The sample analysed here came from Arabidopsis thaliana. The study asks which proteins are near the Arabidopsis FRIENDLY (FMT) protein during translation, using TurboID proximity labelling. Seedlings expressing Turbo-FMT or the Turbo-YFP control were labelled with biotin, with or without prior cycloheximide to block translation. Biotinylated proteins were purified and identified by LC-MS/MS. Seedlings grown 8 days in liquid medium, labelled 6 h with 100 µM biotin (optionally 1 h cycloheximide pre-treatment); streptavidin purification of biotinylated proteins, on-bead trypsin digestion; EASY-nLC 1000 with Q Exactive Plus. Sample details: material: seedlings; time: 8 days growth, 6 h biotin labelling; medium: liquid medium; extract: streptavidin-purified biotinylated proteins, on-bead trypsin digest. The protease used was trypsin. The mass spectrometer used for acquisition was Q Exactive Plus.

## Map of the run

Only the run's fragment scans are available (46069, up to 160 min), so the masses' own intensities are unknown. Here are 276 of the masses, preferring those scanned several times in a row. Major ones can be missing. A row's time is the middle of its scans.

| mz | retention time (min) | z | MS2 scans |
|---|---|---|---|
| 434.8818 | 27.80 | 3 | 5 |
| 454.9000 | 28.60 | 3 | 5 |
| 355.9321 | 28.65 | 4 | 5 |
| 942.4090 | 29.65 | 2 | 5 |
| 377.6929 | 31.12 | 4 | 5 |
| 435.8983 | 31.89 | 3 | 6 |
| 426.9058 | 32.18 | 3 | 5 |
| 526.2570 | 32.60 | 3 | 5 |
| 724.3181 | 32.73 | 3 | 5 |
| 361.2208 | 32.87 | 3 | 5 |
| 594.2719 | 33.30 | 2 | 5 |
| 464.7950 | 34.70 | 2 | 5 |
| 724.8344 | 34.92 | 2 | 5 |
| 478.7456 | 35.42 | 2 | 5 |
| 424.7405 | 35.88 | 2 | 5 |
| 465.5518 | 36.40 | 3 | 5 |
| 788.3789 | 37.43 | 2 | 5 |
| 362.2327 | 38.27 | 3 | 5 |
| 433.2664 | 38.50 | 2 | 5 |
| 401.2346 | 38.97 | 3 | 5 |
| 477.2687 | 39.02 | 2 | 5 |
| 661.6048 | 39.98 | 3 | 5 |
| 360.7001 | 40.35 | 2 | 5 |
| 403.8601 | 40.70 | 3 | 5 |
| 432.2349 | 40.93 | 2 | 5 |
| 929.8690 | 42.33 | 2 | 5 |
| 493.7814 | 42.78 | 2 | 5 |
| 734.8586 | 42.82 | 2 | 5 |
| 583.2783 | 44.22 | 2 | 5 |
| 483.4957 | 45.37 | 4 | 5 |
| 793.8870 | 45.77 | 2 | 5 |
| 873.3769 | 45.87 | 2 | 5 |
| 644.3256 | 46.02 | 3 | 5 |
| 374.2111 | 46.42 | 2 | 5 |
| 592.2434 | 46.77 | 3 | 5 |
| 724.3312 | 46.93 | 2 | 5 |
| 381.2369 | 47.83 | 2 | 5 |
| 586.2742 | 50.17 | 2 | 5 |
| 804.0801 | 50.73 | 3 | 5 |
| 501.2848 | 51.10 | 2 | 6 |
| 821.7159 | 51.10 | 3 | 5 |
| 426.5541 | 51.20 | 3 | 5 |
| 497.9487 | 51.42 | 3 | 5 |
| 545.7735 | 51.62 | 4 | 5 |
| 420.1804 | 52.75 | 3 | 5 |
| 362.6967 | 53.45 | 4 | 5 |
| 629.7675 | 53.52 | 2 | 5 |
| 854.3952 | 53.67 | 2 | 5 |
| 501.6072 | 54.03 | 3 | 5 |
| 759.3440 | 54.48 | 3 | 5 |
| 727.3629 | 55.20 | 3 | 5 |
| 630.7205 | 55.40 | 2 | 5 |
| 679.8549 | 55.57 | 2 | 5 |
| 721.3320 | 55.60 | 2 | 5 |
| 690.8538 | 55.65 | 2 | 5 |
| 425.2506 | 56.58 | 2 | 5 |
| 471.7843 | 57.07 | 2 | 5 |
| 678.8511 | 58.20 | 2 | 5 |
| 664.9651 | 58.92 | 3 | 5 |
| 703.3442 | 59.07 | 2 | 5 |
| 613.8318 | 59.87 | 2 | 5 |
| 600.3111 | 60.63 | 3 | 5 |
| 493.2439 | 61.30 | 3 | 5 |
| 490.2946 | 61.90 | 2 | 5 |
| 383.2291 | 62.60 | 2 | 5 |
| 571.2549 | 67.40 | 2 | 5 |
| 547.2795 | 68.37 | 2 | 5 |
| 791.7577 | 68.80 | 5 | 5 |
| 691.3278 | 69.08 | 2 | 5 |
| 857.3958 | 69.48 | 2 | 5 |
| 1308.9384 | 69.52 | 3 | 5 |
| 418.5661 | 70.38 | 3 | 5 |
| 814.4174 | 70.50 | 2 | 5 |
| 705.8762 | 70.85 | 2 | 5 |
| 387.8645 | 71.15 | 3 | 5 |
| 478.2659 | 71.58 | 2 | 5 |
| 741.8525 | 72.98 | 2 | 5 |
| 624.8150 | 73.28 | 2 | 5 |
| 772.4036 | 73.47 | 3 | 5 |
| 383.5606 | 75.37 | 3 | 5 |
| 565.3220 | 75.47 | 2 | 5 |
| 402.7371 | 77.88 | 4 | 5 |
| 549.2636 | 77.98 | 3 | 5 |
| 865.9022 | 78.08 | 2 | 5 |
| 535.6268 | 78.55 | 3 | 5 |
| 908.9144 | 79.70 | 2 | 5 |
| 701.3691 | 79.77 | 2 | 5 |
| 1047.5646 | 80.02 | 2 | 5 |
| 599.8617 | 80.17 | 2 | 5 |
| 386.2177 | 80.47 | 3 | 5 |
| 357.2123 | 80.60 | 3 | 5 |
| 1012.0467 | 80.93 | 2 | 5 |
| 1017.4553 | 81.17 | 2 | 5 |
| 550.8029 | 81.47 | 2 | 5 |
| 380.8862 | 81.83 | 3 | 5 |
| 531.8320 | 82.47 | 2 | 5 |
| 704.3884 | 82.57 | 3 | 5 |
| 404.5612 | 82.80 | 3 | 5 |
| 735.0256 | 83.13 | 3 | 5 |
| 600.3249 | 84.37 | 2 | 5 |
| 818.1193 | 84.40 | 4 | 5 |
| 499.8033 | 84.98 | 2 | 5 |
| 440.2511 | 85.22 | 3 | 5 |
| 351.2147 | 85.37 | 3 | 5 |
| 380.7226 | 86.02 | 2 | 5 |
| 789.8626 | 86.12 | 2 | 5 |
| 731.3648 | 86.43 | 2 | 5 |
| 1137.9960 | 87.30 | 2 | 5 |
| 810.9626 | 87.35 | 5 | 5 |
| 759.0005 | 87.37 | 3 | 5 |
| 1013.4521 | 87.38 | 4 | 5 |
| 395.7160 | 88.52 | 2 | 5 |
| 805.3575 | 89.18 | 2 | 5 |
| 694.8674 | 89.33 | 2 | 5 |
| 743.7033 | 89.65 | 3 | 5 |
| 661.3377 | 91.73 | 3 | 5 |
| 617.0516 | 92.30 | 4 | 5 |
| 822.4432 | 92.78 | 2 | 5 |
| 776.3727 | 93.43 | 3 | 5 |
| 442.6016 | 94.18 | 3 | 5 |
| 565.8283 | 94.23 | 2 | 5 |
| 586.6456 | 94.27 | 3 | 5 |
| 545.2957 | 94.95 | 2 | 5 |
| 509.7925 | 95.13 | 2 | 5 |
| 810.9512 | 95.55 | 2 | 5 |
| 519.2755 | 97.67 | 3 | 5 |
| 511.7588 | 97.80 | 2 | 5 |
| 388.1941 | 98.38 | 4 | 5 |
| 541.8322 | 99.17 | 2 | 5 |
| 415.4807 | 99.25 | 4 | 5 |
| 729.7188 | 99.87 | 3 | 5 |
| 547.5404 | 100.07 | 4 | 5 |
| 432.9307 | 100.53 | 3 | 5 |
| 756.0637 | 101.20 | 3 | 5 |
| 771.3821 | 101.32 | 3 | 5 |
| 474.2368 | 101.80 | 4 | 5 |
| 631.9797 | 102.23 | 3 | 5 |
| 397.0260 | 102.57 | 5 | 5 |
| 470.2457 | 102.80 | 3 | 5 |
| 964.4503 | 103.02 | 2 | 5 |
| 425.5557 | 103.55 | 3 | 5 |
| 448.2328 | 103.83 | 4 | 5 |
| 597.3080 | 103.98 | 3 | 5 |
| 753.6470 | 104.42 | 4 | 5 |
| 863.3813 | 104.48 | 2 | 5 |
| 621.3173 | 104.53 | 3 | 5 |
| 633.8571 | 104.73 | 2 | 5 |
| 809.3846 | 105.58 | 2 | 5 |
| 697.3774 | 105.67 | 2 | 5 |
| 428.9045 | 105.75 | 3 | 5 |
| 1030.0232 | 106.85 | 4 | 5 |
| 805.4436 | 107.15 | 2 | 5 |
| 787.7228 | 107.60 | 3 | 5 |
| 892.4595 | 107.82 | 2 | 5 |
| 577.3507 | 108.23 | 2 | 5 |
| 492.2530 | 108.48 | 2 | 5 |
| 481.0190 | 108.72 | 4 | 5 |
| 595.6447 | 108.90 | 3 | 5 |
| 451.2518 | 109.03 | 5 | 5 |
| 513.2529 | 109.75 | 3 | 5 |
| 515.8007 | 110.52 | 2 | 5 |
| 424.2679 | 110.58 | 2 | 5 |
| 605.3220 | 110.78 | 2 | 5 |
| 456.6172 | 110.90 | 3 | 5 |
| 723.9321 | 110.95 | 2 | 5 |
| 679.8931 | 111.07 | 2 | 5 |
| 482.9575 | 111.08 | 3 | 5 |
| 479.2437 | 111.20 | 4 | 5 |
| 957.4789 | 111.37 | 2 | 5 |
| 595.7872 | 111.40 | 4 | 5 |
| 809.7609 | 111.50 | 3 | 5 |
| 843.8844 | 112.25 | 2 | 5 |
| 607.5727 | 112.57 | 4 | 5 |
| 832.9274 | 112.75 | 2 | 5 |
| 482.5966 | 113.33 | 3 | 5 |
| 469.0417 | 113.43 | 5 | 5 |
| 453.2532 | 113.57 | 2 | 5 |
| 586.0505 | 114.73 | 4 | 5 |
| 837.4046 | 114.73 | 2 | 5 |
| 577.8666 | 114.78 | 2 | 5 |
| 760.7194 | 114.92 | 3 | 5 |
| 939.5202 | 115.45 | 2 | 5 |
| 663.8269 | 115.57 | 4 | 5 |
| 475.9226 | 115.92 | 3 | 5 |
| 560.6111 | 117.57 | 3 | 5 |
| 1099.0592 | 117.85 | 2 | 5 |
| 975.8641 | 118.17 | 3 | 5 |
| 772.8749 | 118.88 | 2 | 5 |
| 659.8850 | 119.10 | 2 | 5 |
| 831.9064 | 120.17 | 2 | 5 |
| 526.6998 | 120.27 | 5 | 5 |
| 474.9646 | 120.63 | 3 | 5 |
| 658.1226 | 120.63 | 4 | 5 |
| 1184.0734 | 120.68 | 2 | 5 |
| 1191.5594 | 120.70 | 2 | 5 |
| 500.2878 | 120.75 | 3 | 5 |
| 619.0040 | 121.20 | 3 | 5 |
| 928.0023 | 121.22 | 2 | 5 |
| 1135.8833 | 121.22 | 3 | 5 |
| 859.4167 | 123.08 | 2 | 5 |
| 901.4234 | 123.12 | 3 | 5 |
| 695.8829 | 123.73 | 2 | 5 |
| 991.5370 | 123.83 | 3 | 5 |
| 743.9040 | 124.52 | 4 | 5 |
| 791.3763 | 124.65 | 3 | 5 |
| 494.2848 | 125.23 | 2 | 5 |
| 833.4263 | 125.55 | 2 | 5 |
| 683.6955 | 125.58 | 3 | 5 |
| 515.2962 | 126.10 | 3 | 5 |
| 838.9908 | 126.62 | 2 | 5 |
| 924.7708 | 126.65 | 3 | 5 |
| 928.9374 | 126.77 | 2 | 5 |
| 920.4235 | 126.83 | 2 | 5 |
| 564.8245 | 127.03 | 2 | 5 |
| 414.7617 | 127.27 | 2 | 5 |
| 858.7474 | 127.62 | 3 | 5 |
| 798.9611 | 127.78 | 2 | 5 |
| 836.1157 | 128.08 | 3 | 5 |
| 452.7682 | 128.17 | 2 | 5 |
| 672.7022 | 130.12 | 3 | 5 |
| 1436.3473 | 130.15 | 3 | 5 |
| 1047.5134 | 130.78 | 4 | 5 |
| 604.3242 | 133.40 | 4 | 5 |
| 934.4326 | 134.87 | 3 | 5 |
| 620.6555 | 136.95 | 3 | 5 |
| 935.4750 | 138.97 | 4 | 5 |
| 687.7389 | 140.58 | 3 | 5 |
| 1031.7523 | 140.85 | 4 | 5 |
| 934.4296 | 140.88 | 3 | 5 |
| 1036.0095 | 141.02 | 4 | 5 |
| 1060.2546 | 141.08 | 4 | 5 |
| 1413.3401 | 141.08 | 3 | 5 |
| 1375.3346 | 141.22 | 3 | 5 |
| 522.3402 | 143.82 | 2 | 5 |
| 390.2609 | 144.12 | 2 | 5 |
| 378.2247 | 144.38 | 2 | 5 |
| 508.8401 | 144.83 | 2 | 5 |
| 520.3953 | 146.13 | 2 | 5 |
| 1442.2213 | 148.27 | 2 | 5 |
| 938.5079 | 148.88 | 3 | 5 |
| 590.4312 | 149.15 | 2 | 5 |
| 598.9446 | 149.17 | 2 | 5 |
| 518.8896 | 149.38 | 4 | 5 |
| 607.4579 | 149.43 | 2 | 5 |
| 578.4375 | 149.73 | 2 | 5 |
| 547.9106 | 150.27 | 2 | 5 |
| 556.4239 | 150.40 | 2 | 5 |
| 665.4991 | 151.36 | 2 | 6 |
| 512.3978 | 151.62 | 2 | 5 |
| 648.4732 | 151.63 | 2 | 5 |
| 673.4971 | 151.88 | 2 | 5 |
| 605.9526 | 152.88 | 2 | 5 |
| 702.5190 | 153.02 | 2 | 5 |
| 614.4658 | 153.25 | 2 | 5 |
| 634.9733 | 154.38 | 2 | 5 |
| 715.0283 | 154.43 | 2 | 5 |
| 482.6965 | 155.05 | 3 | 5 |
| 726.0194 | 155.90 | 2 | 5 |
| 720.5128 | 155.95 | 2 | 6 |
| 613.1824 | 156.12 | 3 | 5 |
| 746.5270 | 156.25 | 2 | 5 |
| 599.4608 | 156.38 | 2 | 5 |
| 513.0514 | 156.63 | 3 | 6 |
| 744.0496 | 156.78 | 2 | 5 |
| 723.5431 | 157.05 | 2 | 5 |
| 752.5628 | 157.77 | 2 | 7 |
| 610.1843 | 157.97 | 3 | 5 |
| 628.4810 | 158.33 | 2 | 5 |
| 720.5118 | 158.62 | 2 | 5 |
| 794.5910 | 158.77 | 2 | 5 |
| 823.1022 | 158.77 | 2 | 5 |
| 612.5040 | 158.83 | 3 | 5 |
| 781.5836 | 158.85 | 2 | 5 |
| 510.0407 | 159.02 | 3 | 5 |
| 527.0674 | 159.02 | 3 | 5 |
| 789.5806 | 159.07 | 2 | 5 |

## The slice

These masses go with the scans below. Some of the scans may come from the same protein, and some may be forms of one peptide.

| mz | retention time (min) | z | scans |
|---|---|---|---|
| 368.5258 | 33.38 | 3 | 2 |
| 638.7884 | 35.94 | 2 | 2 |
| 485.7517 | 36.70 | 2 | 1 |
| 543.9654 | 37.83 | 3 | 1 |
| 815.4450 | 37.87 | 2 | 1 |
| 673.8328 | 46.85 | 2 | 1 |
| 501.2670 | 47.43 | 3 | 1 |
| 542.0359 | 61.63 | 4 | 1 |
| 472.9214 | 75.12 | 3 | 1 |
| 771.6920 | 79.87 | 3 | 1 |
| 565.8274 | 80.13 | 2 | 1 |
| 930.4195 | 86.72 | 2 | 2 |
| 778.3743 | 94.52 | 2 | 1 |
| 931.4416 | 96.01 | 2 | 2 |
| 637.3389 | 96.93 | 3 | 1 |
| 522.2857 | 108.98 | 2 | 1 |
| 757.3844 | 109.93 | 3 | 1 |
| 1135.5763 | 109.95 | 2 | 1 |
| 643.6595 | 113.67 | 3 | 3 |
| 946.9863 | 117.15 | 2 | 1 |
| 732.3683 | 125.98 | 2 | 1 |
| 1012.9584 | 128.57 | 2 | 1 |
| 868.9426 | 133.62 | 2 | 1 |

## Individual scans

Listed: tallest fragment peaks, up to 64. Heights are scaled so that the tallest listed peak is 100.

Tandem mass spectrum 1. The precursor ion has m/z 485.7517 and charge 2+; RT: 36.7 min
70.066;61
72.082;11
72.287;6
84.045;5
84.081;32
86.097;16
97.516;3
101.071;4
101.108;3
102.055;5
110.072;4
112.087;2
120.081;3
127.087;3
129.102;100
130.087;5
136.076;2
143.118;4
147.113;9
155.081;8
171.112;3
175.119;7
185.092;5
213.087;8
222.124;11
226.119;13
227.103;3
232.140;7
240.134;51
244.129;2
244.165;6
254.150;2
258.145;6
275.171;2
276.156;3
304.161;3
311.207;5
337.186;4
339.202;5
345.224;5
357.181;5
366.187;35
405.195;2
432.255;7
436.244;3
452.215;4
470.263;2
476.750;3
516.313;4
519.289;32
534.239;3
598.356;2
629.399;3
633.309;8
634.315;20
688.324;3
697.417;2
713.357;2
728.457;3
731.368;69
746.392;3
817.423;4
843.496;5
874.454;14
Matched peaks: 175.12 (y1), 232.14 (y2), 345.22 (y3), 432.26 (y4), 519.29 (y5), 634.32 (y6), 731.37 (y7), 366.19 (y7++), 240.13 (b2), 337.19 (b3), 452.22 (b4), 713.36 (y7-H2O), 357.18 (y7-H2O++), 222.12 (b2-H2O), 84.05 (a1), 476.75 (precursor-H2O++), 143.12 (int LG-CO), 171.11 (int LG), 185.09 (int PD-CO), 213.09 (int PD), 258.15 (int SLG), 70.07 (Imm-P), 84.08 (Imm-K-NH3), 86.10 (Imm-L/I), 101.07 (Imm-Q), 101.11 (Imm-K), 112.09 (Imm-R-NH3)
Sequence: (-17.03)-QKPDSSLGR
Assignment confidence: firm
Protein: GYF domain-containing protein (At1g27430, F4HSW8)

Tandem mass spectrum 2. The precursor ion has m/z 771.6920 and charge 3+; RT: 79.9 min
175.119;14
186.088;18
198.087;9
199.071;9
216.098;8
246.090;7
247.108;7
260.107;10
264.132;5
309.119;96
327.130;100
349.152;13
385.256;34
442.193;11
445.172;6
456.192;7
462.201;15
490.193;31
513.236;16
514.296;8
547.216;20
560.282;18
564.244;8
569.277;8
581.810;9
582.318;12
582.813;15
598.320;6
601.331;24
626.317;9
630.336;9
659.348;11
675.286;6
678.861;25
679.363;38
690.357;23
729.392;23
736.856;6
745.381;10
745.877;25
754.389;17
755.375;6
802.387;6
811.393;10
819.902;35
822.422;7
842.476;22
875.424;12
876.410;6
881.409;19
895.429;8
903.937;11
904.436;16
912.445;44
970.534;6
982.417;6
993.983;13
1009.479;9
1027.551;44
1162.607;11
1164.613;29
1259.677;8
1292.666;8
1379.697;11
Matched peaks: 175.12 (y1), 385.26 (y3), 514.30 (y4), 601.33 (y5), 729.39 (y6), 842.48 (y7), 970.53 (y8), 1027.55 (y9), 1164.61 (y10), 582.81 (y10++), 1292.67 (y11), 1379.70 (y12), 690.36 (y12++), 754.39 (y13++), 819.90 (y14++), 912.45 (y16++), 993.98 (y17++), 199.07 (b2), 327.13 (b3), 490.19 (b4), 547.22 (b5), 745.38 (y13-H2O++), 745.88 (y13-NH3++), 811.39 (y14-NH3++), 875.42 (y15-NH3++), 903.94 (y16-NH3++), 309.12 (b3-H2O), 462.20 (a4), 186.09 (int GQ), 198.09 (int SQ-H2O), 216.10 (int SQ), 260.11 (int QM), 349.15 (int QYG), 442.19 (int QSEP), 904.44 (y16-NH3++ iso1)
Sequence: (-17.03)-QSQYGQMQSQHGQLQSEPIR
Assignment confidence: firm
Protein: GYF domain-containing protein (At1g27430, F4HSW8)

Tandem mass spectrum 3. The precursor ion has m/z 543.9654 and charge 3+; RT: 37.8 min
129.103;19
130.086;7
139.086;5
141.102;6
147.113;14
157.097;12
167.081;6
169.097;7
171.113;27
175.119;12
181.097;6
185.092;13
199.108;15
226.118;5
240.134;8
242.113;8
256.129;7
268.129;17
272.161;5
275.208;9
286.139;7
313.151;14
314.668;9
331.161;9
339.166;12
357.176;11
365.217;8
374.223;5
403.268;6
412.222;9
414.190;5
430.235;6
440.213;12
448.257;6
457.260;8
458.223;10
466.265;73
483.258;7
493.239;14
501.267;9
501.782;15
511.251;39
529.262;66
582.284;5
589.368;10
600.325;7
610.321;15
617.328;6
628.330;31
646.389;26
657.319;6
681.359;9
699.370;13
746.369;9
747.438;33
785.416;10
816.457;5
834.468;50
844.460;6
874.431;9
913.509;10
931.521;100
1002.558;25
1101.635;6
Matched peaks: 147.11 (y1), 275.21 (y2), 403.27 (y3), 589.37 (y5), 646.39 (y6), 747.44 (y7), 374.22 (y7++), 834.47 (y8), 931.52 (y9), 466.27 (y9++), 1002.56 (y10), 501.78 (y10++), 1101.64 (y11), 199.11 (b2), 286.14 (b3), 357.18 (b4), 458.22 (b5), 529.26 (b6), 628.33 (b7), 699.37 (b8), 129.10 (y1-H2O), 130.09 (y1-NH3), 365.22 (y7-H2O++), 816.46 (y8-H2O), 913.51 (y9-H2O), 457.26 (y9-H2O++), 181.10 (b2-H2O), 268.13 (b3-H2O), 339.17 (b4-H2O), 440.21 (b5-H2O), 511.25 (b6-H2O), 610.32 (b7-H2O), 681.36 (b8-H2O), 171.11 (a2), 501.27 (a6), 141.10 (int AP-CO), 157.10 (int PS-CO), 167.08 (int PS-H2O), 169.10 (int AP), 185.09 (int PS), 256.13 (int APS), 272.16 (int TAV), 331.16 (int SATA)
Sequence: PTSATAVAPSTGSVQKK
Assignment confidence: firm
Protein: Peptide methionine sulfoxide reductase B9 (MSRB9, Q84JT6)

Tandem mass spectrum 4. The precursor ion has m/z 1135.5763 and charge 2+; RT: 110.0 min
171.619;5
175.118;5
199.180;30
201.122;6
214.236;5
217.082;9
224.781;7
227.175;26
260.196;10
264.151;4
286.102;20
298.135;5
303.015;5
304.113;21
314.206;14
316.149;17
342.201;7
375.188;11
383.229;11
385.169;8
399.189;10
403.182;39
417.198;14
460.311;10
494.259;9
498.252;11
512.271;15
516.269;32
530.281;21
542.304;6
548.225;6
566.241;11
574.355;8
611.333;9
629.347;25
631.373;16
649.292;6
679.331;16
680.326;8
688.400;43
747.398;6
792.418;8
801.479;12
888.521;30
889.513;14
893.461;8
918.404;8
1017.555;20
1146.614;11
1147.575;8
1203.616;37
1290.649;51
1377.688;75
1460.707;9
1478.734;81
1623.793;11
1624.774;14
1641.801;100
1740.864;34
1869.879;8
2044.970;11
Matched peaks: 260.20 (y2), 460.31 (y4), 574.36 (y5), 631.37 (y6), 688.40 (y7), 801.48 (y8), 888.52 (y9), 1017.56 (y10), 1146.61 (y11), 1203.62 (y12), 1290.65 (y13), 1377.69 (y14), 1478.73 (y15), 1641.80 (y16), 1740.86 (y17), 1869.88 (y18), 227.18 (b2), 314.21 (b3), 530.28 (b5), 629.35 (b6), 792.42 (b7), 893.46 (b8), 1460.71 (y15-H2O), 1623.79 (y16-H2O), 1624.77 (y16-NH3), 383.23 (b4-H2O), 512.27 (b5-H2O), 611.33 (b6-H2O), 199.18 (a2), 201.12 (int IS), 217.08 (int SE), 286.10 (int SSE-H2O), 304.11 (int SSE), 316.15 (int SEV), 403.18 (int SSEV), 417.20 (int ISSE)
Sequence: IISSEVYTSSGEESLGGNSLLK
Assignment confidence: firm
Protein: GYF domain-containing protein (At1g27430, F4HSW8)

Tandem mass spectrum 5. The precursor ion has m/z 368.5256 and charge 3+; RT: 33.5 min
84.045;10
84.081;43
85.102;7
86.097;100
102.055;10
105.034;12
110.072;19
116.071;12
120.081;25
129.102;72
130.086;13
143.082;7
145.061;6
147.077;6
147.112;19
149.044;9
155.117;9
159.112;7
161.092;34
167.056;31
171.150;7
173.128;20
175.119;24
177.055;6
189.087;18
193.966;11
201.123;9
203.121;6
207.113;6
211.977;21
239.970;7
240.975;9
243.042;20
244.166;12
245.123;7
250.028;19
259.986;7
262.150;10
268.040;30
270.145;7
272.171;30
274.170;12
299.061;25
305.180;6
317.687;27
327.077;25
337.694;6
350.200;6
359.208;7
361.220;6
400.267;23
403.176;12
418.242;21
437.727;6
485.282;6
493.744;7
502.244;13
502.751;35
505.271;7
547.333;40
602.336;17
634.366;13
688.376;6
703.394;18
Matched peaks: 175.12 (y1), 262.15 (y2), 361.22 (y3), 418.24 (y4), 505.27 (y5), 502.75 (y9++), 502.24 (b4), 245.12 (y2-NH3), 493.74 (y9-H2O++), 203.12 (a2)
Sequence: VMRDPSGVSR
Assignment confidence: good
Protein: Polyadenylate-binding protein 8 (PAB8, Q9FXA2)

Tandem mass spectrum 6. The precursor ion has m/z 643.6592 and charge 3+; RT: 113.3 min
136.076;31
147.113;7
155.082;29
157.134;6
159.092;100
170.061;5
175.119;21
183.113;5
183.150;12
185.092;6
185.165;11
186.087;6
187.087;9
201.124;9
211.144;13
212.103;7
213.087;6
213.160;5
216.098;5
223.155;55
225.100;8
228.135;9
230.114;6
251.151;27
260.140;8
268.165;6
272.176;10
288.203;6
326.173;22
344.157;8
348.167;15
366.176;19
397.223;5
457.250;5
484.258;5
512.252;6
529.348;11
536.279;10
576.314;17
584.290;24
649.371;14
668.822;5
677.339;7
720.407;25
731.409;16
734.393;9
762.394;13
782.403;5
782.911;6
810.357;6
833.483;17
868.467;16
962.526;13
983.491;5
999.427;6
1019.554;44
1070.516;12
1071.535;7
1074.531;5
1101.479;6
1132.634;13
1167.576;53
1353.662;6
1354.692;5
Matched peaks: 175.12 (y1), 288.20 (y2), 529.35 (y4), 731.41 (y6), 868.47 (y7), 983.49 (y8), 1070.52 (y9), 1167.58 (y10), 584.29 (y10++), 1353.66 (y11), 677.34 (y11++), 782.40 (y13++), 251.15 (b2), 366.18 (b3), 576.31 (b5), 762.39 (b6), 668.82 (y11-NH3++), 348.17 (b3-H2O), 223.16 (a2), 183.15 (int PL-CO), 185.09 (int PS), 211.14 (int PL), 213.09 (int DP), 225.10 (int HS), 326.17 (int IDP), 397.22 (int PLW), 484.26 (int LWPS), 512.25 (int DPLW), 159.09 (Imm-W), 782.91 (y13++ iso1)
Sequence: HIDPLWPSDHSDQLLR
Assignment confidence: firm
Protein: GYF domain-containing protein (At1g27430, F4HSW8)

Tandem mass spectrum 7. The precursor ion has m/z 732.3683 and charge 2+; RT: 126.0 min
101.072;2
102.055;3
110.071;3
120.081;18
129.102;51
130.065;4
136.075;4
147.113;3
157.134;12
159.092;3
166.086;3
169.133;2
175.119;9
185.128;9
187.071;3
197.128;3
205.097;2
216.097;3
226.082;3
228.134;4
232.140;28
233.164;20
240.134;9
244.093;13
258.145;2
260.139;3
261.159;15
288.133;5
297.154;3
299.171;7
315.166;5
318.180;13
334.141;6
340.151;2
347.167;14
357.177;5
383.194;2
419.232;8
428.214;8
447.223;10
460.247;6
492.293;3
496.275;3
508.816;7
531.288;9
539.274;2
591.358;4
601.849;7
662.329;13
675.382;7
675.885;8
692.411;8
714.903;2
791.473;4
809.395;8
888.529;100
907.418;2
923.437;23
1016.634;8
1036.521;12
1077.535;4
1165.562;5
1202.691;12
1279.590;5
Matched peaks: 175.12 (y1), 232.14 (y2), 347.17 (y3), 460.25 (y4), 531.29 (y5), 662.33 (y6), 809.40 (y7), 923.44 (y8), 1036.52 (y9), 1165.56 (y10), 185.13 (b2), 299.17 (b3), 428.21 (b4), 157.13 (a2), 357.18 (int LNE), 102.06 (Imm-E), 120.08 (Imm-F)
Sequence: ALNELNFMALN(+0.98)GR
Assignment confidence: firm
Protein: Polyadenylate-binding protein 8 (PAB8, Q9FXA2)

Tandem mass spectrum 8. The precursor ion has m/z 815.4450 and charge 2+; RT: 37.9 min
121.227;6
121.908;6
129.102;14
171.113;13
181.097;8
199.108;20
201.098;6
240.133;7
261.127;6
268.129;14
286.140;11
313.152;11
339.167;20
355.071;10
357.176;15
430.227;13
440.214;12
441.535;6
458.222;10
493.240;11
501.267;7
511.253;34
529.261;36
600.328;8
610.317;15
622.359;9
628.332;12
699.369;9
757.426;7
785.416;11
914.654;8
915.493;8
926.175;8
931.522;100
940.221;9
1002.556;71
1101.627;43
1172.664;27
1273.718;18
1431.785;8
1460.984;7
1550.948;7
Same neutral mass as scan 3, in a different charge state and at about the same time. Shared peaks include that scan's b4, b5, b6, b7, b8, y9, y10 and y11.
Matched peaks: 931.52 (y9), 1002.56 (y10), 1101.63 (y11), 1172.66 (y12), 1273.72 (y13), 1431.79 (y15), 199.11 (b2), 286.14 (b3), 357.18 (b4), 458.22 (b5), 529.26 (b6), 628.33 (b7), 699.37 (b8), 129.10 (y1-H2O), 181.10 (b2-H2O), 268.13 (b3-H2O), 339.17 (b4-H2O), 440.21 (b5-H2O), 511.25 (b6-H2O), 610.32 (b7-H2O), 171.11 (a2), 430.23 (a5), 501.27 (a6)
Sequence: PTSATAVAPSTGSVQKK
Assignment confidence: good
Protein: Peptide methionine sulfoxide reductase B9 (MSRB9, Q84JT6)

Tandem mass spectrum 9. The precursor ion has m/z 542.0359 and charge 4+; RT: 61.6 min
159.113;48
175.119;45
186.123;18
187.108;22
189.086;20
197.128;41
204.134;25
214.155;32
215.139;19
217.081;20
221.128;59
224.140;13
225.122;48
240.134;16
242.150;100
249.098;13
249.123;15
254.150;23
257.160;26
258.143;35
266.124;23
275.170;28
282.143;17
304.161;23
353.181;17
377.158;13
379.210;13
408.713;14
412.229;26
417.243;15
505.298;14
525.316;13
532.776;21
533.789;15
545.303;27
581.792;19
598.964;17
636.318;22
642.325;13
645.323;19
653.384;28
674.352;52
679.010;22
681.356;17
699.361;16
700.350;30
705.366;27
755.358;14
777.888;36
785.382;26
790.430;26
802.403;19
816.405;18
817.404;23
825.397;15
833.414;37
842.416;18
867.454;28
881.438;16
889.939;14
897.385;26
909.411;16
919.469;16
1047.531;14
Matched peaks: 275.17 (y2), 412.23 (y3), 525.32 (y4), 790.43 (y6), 919.47 (y7), 1047.53 (y8), 645.32 (y10++), 777.89 (y12++), 242.15 (b2), 257.16 (y2-H2O), 258.14 (y2-NH3), 636.32 (y10-H2O++), 700.35 (y11-H2O++), 833.41 (y13-NH3++), 224.14 (b2-H2O), 225.12 (b2-NH3), 214.16 (a2), 379.21 (int HQL)
Sequence: IQLQQHQLEQEHQLHQK
Assignment confidence: firm
Protein: GYF domain-containing protein (At1g27430, F4HSW8)

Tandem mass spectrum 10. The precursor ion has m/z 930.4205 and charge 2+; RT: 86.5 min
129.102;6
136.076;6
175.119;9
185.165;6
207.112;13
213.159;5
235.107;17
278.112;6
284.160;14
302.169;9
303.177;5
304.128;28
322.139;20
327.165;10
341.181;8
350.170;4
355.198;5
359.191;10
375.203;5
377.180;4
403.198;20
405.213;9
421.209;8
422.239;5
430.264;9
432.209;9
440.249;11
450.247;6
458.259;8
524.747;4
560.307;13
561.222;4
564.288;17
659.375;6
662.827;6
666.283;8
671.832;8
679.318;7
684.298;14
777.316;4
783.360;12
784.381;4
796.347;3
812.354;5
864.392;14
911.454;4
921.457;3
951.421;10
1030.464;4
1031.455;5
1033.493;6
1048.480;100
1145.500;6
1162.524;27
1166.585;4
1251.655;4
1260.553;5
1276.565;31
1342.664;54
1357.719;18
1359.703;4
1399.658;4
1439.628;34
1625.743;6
Matched peaks: 175.12 (y1), 303.18 (y2), 450.25 (y3), 564.29 (y4), 679.32 (y5), 864.39 (y7), 951.42 (y8), 1048.48 (y9), 524.75 (y9++), 1162.52 (y10), 1276.57 (y11), 1439.63 (y12), 1625.74 (y14), 235.11 (b2), 322.14 (b3), 421.21 (b4), 812.35 (b7), 1030.46 (y9-H2O), 1031.46 (y9-NH3), 1145.50 (y10-NH3), 304.13 (b3-H2O), 403.20 (b4-H2O), 207.11 (a2), 278.11 (int YN), 350.17 (int SVY), 377.18 (int VYN), 136.08 (Imm-Y)
Sequence: SFSVYNNPSGQDNFQR
Assignment confidence: firm
Protein: GYF domain-containing protein (At1g27430, F4HSW8)

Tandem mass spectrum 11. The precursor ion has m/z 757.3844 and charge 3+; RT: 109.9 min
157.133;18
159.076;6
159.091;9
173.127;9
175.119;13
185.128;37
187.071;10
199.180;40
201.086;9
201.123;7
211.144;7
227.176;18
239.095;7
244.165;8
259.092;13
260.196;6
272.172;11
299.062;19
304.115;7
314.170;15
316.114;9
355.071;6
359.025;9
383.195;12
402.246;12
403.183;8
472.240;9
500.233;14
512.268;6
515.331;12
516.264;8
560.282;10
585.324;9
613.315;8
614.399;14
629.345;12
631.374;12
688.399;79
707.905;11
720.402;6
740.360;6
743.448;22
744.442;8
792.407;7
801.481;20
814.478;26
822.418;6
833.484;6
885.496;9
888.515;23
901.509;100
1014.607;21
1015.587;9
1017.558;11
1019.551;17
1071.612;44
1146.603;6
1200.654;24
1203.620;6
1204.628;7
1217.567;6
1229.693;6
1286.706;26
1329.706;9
The same neutral mass as scan 4, in a different charge state and at about the same time. Recurring here: that scan's y2, y6, y7, y8, y9, y10, y11 and y12.
Matched peaks: 260.20 (y2), 631.37 (y6), 688.40 (y7), 801.48 (y8), 888.52 (y9), 1017.56 (y10), 1146.60 (y11), 1203.62 (y12), 227.18 (b2), 629.35 (b6), 792.41 (b7), 512.27 (b5-H2O), 199.18 (a2), 304.12 (int SSE), 316.11 (int GEE), 403.18 (int SSEV), 1204.63 (y12 iso1)
Sequence: IISSEVYTSSGEESLGGNSLLK
Assignment confidence: firm
Protein: GYF domain-containing protein (At1g27430, F4HSW8)
Further peaks fit a co-eluting peptide: LAEEGISAEVINLR/2 at m/z 757.41, with 175.12 (y1), 185.13 (b2), 314.17 (b3), 402.25 (y3), 500.23 (b5), 515.33 (y4), 613.32 (b6), 614.40 (y5), 814.48 (y7), 901.51 (y8), 1071.61 (y10), 1200.65 (y11), 1329.71 (y12)

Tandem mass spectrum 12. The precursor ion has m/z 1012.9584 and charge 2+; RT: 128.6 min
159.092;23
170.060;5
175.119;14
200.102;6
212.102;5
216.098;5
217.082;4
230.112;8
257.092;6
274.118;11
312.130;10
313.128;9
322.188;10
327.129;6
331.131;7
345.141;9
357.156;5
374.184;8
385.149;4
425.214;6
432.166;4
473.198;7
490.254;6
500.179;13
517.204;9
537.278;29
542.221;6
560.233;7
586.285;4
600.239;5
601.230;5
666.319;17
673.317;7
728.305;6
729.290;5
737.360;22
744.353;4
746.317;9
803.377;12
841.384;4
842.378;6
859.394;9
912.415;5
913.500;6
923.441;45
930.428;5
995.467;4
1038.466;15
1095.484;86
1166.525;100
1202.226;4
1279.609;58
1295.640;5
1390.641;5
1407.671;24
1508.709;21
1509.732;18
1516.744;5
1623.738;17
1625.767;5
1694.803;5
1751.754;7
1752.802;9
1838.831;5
Matched peaks: 175.12 (y1), 322.19 (y2), 537.28 (y4), 666.32 (y5), 737.36 (y6), 923.44 (y7), 1038.47 (y8), 1095.48 (y9), 1166.53 (y10), 1279.61 (y11), 1407.67 (y12), 1508.71 (y13), 1623.74 (y14), 1838.83 (y17), 274.12 (b2), 517.20 (b5), 746.32 (b7), 859.39 (b8), 930.43 (b9), 1390.64 (y12-NH3), 803.38 (y14-H2O++), 313.13 (b3-H2O), 600.24 (b6-H2O), 728.31 (b7-H2O), 729.29 (b7-NH3), 841.38 (b8-H2O), 842.38 (b8-NH3), 912.42 (b9-H2O), 212.10 (int TQ-H2O), 216.10 (int SQ), 217.08 (int DT), 230.11 (int TQ), 327.13 (int DTQ-H2O), 345.14 (int DTQ), 159.09 (Imm-W)
Sequence: WSGADTQLAGDWAESQFR
Assignment confidence: firm
Protein: GYF domain-containing protein (At1g27430, F4HSW8)

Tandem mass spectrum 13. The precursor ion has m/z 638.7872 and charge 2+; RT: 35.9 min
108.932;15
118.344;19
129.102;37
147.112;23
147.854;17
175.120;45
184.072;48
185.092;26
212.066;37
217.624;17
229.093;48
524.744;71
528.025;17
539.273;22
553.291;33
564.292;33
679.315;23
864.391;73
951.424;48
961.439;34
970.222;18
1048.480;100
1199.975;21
Compared with scan 10, this peptide measures about 583.27 Da lighter. Recurring here: that scan's y1, y4, y5, y7, y8, y9 and y9++. Moved by the same mass: scan 10's b7 to 229.09 (b2 here).
Matched peaks: 175.12 (y1), 564.29 (y4), 679.32 (y5), 864.39 (y7), 951.42 (y8), 1048.48 (y9), 524.74 (y9++), 229.09 (b2), 212.07 (b2-NH3), 185.09 (int PS)
Sequence: NNPSGQDNFQR
Assignment confidence: firm
Protein: GYF domain-containing protein (At1g27430, F4HSW8)

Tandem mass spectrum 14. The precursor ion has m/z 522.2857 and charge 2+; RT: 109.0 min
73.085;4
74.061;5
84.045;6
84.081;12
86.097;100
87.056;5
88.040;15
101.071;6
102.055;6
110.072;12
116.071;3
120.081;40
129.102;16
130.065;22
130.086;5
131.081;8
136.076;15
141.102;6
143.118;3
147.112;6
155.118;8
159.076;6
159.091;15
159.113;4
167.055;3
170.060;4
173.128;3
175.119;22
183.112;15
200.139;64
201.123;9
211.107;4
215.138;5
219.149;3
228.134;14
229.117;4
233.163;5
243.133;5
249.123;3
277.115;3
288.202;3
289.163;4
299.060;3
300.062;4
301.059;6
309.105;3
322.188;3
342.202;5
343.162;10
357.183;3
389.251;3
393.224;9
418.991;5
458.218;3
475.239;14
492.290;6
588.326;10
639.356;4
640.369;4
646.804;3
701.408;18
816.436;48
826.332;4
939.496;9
Matched peaks: 175.12 (y1), 289.16 (y2), 475.24 (y3), 588.33 (y4), 701.41 (y5), 816.44 (y6), 228.13 (b2), 343.16 (b3), 458.22 (y3-NH3), 211.11 (b2-NH3), 87.06 (a1), 200.14 (a2), 201.12 (int ID-CO), 229.12 (int ID), 342.20 (int IDL), 86.10 (Imm-L/I), 88.04 (Imm-D), 159.09 (Imm-W)
Sequence: NIDLLWNR
Assignment confidence: firm
Protein: E3 ubiquitin-protein ligase PRT6 (PRT6, F4KCC2)

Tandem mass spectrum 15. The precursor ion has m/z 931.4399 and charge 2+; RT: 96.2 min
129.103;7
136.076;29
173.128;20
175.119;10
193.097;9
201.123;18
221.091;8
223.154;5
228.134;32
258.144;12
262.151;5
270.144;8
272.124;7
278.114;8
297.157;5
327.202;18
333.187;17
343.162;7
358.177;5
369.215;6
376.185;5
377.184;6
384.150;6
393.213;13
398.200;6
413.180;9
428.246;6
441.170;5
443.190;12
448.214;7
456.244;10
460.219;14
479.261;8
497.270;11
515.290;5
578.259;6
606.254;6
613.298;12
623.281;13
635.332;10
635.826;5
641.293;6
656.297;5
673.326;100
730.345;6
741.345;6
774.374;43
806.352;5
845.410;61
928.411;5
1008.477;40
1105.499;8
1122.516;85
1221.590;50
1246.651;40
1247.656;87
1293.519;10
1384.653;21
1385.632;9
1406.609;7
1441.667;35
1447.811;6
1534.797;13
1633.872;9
Matched peaks: 175.12 (y1), 262.15 (y2), 333.19 (y3), 448.21 (y4), 673.33 (y6), 774.37 (y7), 845.41 (y8), 1008.48 (y9), 1122.52 (y10), 1221.59 (y11), 1384.65 (y12), 1441.67 (y13), 201.12 (b2), 258.14 (b3), 641.29 (b6), 656.30 (y6-NH3), 1105.50 (y10-NH3), 460.22 (b5-H2O), 623.28 (b6-H2O), 173.13 (a2), 613.30 (a6), 193.10 (int GY-CO), 221.09 (int GY), 270.14 (int ATP), 278.11 (int NY), 377.18 (int YVN), 398.20 (int ATPQ), 136.08 (Imm-Y)
Sequence: SLGYGYVNYATPQDASR
Assignment confidence: firm
Protein: Polyadenylate-binding protein 8 (PAB8, Q9FXA2)

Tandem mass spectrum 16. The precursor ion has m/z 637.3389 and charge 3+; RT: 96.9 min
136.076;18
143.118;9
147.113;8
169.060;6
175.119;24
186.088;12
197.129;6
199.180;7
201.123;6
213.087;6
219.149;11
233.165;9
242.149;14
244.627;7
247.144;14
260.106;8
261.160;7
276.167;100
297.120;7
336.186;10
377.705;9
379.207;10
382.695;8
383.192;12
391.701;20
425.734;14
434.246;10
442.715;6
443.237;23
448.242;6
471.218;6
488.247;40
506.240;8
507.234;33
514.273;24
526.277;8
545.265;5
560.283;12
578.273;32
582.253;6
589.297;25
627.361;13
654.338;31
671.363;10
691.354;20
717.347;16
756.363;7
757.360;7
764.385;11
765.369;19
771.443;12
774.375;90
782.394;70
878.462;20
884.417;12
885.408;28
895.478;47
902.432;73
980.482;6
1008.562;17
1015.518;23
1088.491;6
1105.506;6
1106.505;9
Matched peaks: 175.12 (y1), 276.17 (y2), 488.25 (y4), 244.63 (y4++), 589.30 (y5), 717.35 (y6), 774.38 (y7), 902.43 (y8), 1015.52 (y9), 242.15 (b2), 379.21 (b3), 526.28 (b4), 654.34 (b5), 782.39 (b6), 391.70 (b6++), 895.48 (b7), 448.24 (b7++), 1008.56 (b8), 471.22 (y4-NH3), 756.36 (y7-H2O), 884.42 (y8-H2O), 885.41 (y8-NH3), 442.72 (y8-H2O++), 764.39 (b6-H2O), 765.37 (b6-NH3), 382.70 (b6-H2O++), 186.09 (int QG), 213.09 (int PD)
Sequence: QLHFQQILQGQTPDTR
Assignment confidence: good
Protein: GYF domain-containing protein (At1g27430, F4HSW8)

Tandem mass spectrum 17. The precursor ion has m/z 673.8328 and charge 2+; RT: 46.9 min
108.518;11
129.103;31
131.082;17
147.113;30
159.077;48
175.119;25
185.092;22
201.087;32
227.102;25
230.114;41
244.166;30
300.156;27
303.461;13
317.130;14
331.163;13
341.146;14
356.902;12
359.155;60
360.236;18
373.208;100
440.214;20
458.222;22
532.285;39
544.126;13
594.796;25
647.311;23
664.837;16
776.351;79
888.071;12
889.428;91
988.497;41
Matched peaks: 147.11 (y1), 360.24 (y3), 532.29 (y5), 647.31 (y6), 776.35 (y7), 889.43 (y8), 988.50 (y9), 594.80 (y11++), 159.08 (b2), 230.11 (b3), 359.16 (b4), 458.22 (b5), 129.10 (y1-H2O), 341.15 (b4-H2O), 440.21 (b5-H2O), 131.08 (a2), 331.16 (a4), 201.09 (int AE), 300.16 (int AEV)
Sequence: SAAEVIEDGDRGK
Assignment confidence: firm
Protein: E3 ubiquitin-protein ligase PRT6 (PRT6, F4KCC2)

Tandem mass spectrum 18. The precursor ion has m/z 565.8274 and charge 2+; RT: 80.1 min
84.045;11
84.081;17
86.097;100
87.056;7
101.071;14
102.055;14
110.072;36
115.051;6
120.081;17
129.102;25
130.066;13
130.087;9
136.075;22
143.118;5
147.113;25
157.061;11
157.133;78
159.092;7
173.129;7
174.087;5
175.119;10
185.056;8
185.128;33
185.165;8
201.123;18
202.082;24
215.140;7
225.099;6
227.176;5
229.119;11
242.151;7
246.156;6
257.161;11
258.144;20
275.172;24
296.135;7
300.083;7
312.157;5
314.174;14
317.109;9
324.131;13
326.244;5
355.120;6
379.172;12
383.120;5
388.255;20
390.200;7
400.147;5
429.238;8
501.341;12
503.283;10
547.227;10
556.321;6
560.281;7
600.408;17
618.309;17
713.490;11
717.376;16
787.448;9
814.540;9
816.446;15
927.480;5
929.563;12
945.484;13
Matched peaks: 147.11 (y1), 275.17 (y2), 388.26 (y3), 501.34 (y4), 600.41 (y5), 713.49 (y6), 814.54 (y7), 929.56 (y8), 202.08 (b2), 317.11 (b3), 129.10 (y1-H2O), 130.09 (y1-NH3), 257.16 (y2-H2O), 258.14 (y2-NH3), 185.06 (b2-NH3), 300.08 (b3-NH3), 400.15 (b4-H2O), 174.09 (a2), 326.24 (int LVI), 84.05 (Imm-Q-NH3), 84.08 (Imm-K-NH3), 86.10 (Imm-L/I), 87.06 (Imm-N), 101.07 (Imm-Q)
Sequence: SNDTLVILQK
Assignment confidence: good
Protein: E3 ubiquitin-protein ligase PRT6 (PRT6, F4KCC2)
Further peaks fit a co-eluting peptide: AIEVVDLDQK/2 at m/z 565.31, with 185.13 (b2), 390.20 (y3), 503.28 (y4), 618.31 (y5), 717.38 (y6), 816.45 (y7), 945.48 (y8)

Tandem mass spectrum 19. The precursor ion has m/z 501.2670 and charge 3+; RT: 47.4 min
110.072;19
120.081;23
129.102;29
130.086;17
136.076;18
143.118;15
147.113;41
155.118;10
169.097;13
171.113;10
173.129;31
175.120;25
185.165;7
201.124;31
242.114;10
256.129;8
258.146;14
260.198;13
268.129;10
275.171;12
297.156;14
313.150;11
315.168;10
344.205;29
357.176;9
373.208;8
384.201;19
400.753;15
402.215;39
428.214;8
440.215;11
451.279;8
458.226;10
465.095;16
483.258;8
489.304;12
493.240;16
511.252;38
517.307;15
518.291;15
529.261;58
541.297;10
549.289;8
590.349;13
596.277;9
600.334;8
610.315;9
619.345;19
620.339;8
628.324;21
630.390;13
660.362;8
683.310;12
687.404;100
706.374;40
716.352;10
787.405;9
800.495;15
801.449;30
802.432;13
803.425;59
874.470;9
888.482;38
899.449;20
Compared with scan 3, this peptide measures about 128.10 Da lighter. Shared peaks include scan 3's b4, b5, b6, b7 and y1. Moved by the same mass: that scan's y3 to 275.17 (y2 here), y6 to 518.29 (y5 here), y7 to 619.35 (y6 here), y8 to 706.37 (y7 here), y9 to 803.43 (y8 here).
Matched peaks: 147.11 (y1), 275.17 (y2), 518.29 (y5), 619.35 (y6), 706.37 (y7), 803.43 (y8), 402.22 (y8++), 874.47 (y9), 357.18 (b4), 458.23 (b5), 529.26 (b6), 628.32 (b7), 129.10 (y1-H2O), 130.09 (y1-NH3), 268.13 (b3-H2O), 440.22 (b5-H2O), 511.25 (b6-H2O), 610.32 (b7-H2O), 171.11 (a2), 258.15 (a3), 600.33 (a7), 256.13 (int APS), 297.16 (int SVQ-H2O), 315.17 (int SVQ)
Sequence: PTSATAVAPSTGSVQK
Assignment confidence: firm
Protein: Peptide methionine sulfoxide reductase B9 (MSRB9, Q84JT6)

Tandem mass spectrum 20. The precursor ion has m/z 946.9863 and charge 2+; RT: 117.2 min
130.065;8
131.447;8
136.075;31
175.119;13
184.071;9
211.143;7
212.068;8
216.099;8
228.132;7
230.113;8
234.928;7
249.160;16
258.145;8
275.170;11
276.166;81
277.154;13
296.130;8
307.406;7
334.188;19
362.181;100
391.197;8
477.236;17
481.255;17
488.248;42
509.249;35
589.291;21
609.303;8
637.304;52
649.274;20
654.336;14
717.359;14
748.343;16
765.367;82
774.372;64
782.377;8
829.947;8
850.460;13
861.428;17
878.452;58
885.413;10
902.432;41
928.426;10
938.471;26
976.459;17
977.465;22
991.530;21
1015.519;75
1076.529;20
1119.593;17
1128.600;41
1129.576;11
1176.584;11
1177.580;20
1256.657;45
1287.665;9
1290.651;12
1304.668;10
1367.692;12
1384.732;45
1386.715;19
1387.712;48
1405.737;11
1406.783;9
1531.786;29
Against scan 16, the neutral mass is about 17.04 Da lighter. The peaks in common include that scan's y1, y2, y4, y5, y6, y7, y8 and y9. Moved by the same mass: scan 16's b4 to 509.25, b5 to 637.30, b6 to 765.37, b7 to 878.45, b8 to 991.53.
Matched peaks: 175.12 (y1), 276.17 (y2), 391.20 (y3), 488.25 (y4), 589.29 (y5), 717.36 (y6), 774.37 (y7), 902.43 (y8), 1015.52 (y9), 1128.60 (y10), 1256.66 (y11), 1531.79 (y13), 362.18 (b3), 509.25 (b4), 637.30 (b5), 765.37 (b6), 878.45 (b7), 991.53 (b8), 1119.59 (b9), 1304.67 (b11), 885.41 (y8-NH3), 1367.69 (y12-NH3), 748.34 (b6-NH3), 861.43 (b7-NH3), 1387.71 (b12-H2O), 334.19 (a3), 481.26 (a4), 850.46 (a7), 938.47 (precursor-NH3++), 230.11 (int QT)
Sequence: (-17.03)-QLHFQQILQGQTPDTR
Assignment confidence: firm
Protein: GYF domain-containing protein (At1g27430, F4HSW8)

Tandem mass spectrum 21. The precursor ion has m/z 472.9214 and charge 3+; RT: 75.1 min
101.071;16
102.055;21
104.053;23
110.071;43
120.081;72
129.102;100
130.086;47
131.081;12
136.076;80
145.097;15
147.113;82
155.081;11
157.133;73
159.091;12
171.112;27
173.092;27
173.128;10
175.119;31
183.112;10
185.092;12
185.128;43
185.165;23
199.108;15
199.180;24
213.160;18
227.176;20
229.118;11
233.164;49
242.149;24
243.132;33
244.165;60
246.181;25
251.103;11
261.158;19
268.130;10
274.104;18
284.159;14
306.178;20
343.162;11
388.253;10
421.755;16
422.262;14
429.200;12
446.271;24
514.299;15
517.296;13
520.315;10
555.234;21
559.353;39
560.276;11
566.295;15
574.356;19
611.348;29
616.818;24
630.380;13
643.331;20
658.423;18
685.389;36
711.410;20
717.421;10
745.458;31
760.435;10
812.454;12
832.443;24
Matched peaks: 147.11 (y1), 246.18 (y2), 244.17 (y4++), 574.36 (y5), 711.41 (y6), 812.45 (y7), 566.30 (y10++), 616.82 (y11++), 185.13 (b2), 129.10 (y1-H2O), 130.09 (y1-NH3), 643.33 (y12-H2O++), 157.13 (a2), 274.10 (int TGD), 101.07 (Imm-Q), 110.07 (Imm-H), 120.08 (Imm-F)
Sequence: LATGDFTHSQLVK
Assignment confidence: firm
Protein: E3 ubiquitin-protein ligase PRT6 (PRT6, F4KCC2)

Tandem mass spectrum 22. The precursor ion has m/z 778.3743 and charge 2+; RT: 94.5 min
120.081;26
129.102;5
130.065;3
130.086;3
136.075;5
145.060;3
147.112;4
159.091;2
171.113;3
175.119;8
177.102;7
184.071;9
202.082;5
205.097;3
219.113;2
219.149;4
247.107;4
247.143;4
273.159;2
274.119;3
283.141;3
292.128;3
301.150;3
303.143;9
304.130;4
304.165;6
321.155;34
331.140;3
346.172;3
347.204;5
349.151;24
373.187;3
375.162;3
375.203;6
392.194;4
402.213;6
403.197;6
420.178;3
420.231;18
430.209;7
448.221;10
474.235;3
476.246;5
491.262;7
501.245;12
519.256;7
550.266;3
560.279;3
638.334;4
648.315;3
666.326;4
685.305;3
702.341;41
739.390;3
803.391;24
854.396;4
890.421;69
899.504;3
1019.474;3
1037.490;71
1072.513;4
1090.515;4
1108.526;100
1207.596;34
Matched peaks: 175.12 (y1), 347.20 (y3), 476.25 (y4), 702.34 (y6), 803.39 (y7), 890.42 (y8), 1037.49 (y9), 1108.53 (y10), 1207.60 (y11), 145.06 (b2), 202.08 (b3), 349.15 (b4), 448.22 (b5), 519.26 (b6), 666.33 (b7), 854.40 (b9), 1019.47 (y9-H2O), 1090.52 (y10-H2O), 184.07 (b3-H2O), 331.14 (b4-H2O), 430.21 (b5-H2O), 501.25 (b6-H2O), 648.32 (b7-H2O), 321.16 (a4), 491.26 (a6), 171.11 (int VA), 177.10 (int GF-CO), 205.10 (int GF), 219.11 (int AF), 219.15 (int FV-CO), 247.14 (int FV), 274.12 (int SGF-H2O), 292.13 (int SGF), 304.17 (int GFV), 375.20 (int GFVA), 120.08 (Imm-F)
Sequence: GSGFVAFSTPEEATR
Assignment confidence: firm
Protein: Polyadenylate-binding protein 8 (PAB8, Q9FXA2)

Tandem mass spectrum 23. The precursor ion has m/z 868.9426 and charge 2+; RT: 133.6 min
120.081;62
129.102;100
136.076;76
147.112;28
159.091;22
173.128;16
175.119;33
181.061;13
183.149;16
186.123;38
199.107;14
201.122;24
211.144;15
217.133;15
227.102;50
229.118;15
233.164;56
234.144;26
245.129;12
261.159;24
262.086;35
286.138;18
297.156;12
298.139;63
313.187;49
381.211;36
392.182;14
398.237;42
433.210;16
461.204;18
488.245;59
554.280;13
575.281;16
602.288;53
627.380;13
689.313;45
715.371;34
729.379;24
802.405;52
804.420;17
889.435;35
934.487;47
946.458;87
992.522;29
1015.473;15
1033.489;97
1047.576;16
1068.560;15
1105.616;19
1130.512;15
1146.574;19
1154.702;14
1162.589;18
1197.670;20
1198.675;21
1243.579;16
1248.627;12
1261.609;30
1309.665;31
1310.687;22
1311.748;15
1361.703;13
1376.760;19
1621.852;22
Matched peaks: 147.11 (y1), 234.14 (y2), 381.21 (y3), 934.49 (y8), 1047.58 (y9), 1162.59 (y10), 1309.67 (y11), 575.28 (b5), 1015.47 (b9), 1243.58 (b11), 129.10 (y1-H2O), 120.08 (Imm-F)
Sequence: (+42.01)-AEGKFDLPDDLIFSK
Assignment confidence: firm
Protein: GYF domain-containing protein (At1g27430, F4HSW8)

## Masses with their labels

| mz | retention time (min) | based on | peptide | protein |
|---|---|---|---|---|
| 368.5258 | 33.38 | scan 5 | VMRDPSGVSR | PAB8 |
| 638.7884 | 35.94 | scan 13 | NNPSGQDNFQR | GYF domain-containing protein (F4HSW8) |
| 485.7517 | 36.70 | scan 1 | (-17.03)-QKPDSSLGR | GYF domain-containing protein (F4HSW8) |
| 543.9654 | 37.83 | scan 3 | PTSATAVAPSTGSVQKK | MSRB9 |
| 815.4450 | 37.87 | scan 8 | PTSATAVAPSTGSVQKK | MSRB9 |
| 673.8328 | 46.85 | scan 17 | SAAEVIEDGDRGK | PRT6 |
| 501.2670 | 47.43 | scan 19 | PTSATAVAPSTGSVQK | MSRB9 |
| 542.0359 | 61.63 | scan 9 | IQLQQHQLEQEHQLHQK | GYF domain-containing protein (F4HSW8) |
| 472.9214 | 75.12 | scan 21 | LATGDFTHSQLVK | PRT6 |
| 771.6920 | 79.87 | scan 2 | (-17.03)-QSQYGQMQSQHGQLQSEPIR | GYF domain-containing protein (F4HSW8) |
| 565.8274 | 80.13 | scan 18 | SNDTLVILQK | PRT6 |
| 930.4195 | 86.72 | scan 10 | SFSVYNNPSGQDNFQR | GYF domain-containing protein (F4HSW8) |
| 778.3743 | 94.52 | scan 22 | GSGFVAFSTPEEATR | PAB8 |
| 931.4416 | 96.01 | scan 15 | SLGYGYVNYATPQDASR | PAB8 |
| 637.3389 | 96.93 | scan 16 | QLHFQQILQGQTPDTR | GYF domain-containing protein (F4HSW8) |
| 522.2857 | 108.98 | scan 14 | NIDLLWNR | PRT6 |
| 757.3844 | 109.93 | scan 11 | IISSEVYTSSGEESLGGNSLLK | GYF domain-containing protein (F4HSW8) |
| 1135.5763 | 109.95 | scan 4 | IISSEVYTSSGEESLGGNSLLK | GYF domain-containing protein (F4HSW8) |
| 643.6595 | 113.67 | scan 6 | HIDPLWPSDHSDQLLR | GYF domain-containing protein (F4HSW8) |
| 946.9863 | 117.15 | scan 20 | (-17.03)-QLHFQQILQGQTPDTR | GYF domain-containing protein (F4HSW8) |
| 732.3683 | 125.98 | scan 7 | ALNELNFMALN(+0.98)GR | PAB8 |
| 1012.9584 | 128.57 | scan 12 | WSGADTQLAGDWAESQFR | GYF domain-containing protein (F4HSW8) |
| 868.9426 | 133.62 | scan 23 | (+42.01)-AEGKFDLPDDLIFSK | GYF domain-containing protein (F4HSW8) |

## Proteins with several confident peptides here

- Scans 1, 2, 4, 6, 9, 10, 11, 12, 13, 16, 20 and 23: 10 peptides of GYF domain-containing protein (At1g27430, F4HSW8). These scans cover residues 2-16, 285-293, 334-355, 582-597, 810-826, 838-853, 931-950, 980-995 and 1118-1135 of its 1492 residues.
- Scans 3, 8 and 19: 2 peptides of Peptide methionine sulfoxide reductase B9 (MSRB9, Q84JT6). These scans cover residues 2-18 of its 143 residues.
- Scans 5, 7, 15 and 22: 4 peptides of Polyadenylate-binding protein 8 (PAB8, Q9FXA2). These scans cover residues 85-114 and 358-382 of its 671 residues.
- Scans 14, 17, 18 and 21: 4 peptides of E3 ubiquitin-protein ligase PRT6 (PRT6, F4KCC2). These scans cover residues 232-241, 877-889, 1489-1501 and 1646-1653 of its 2006 residues.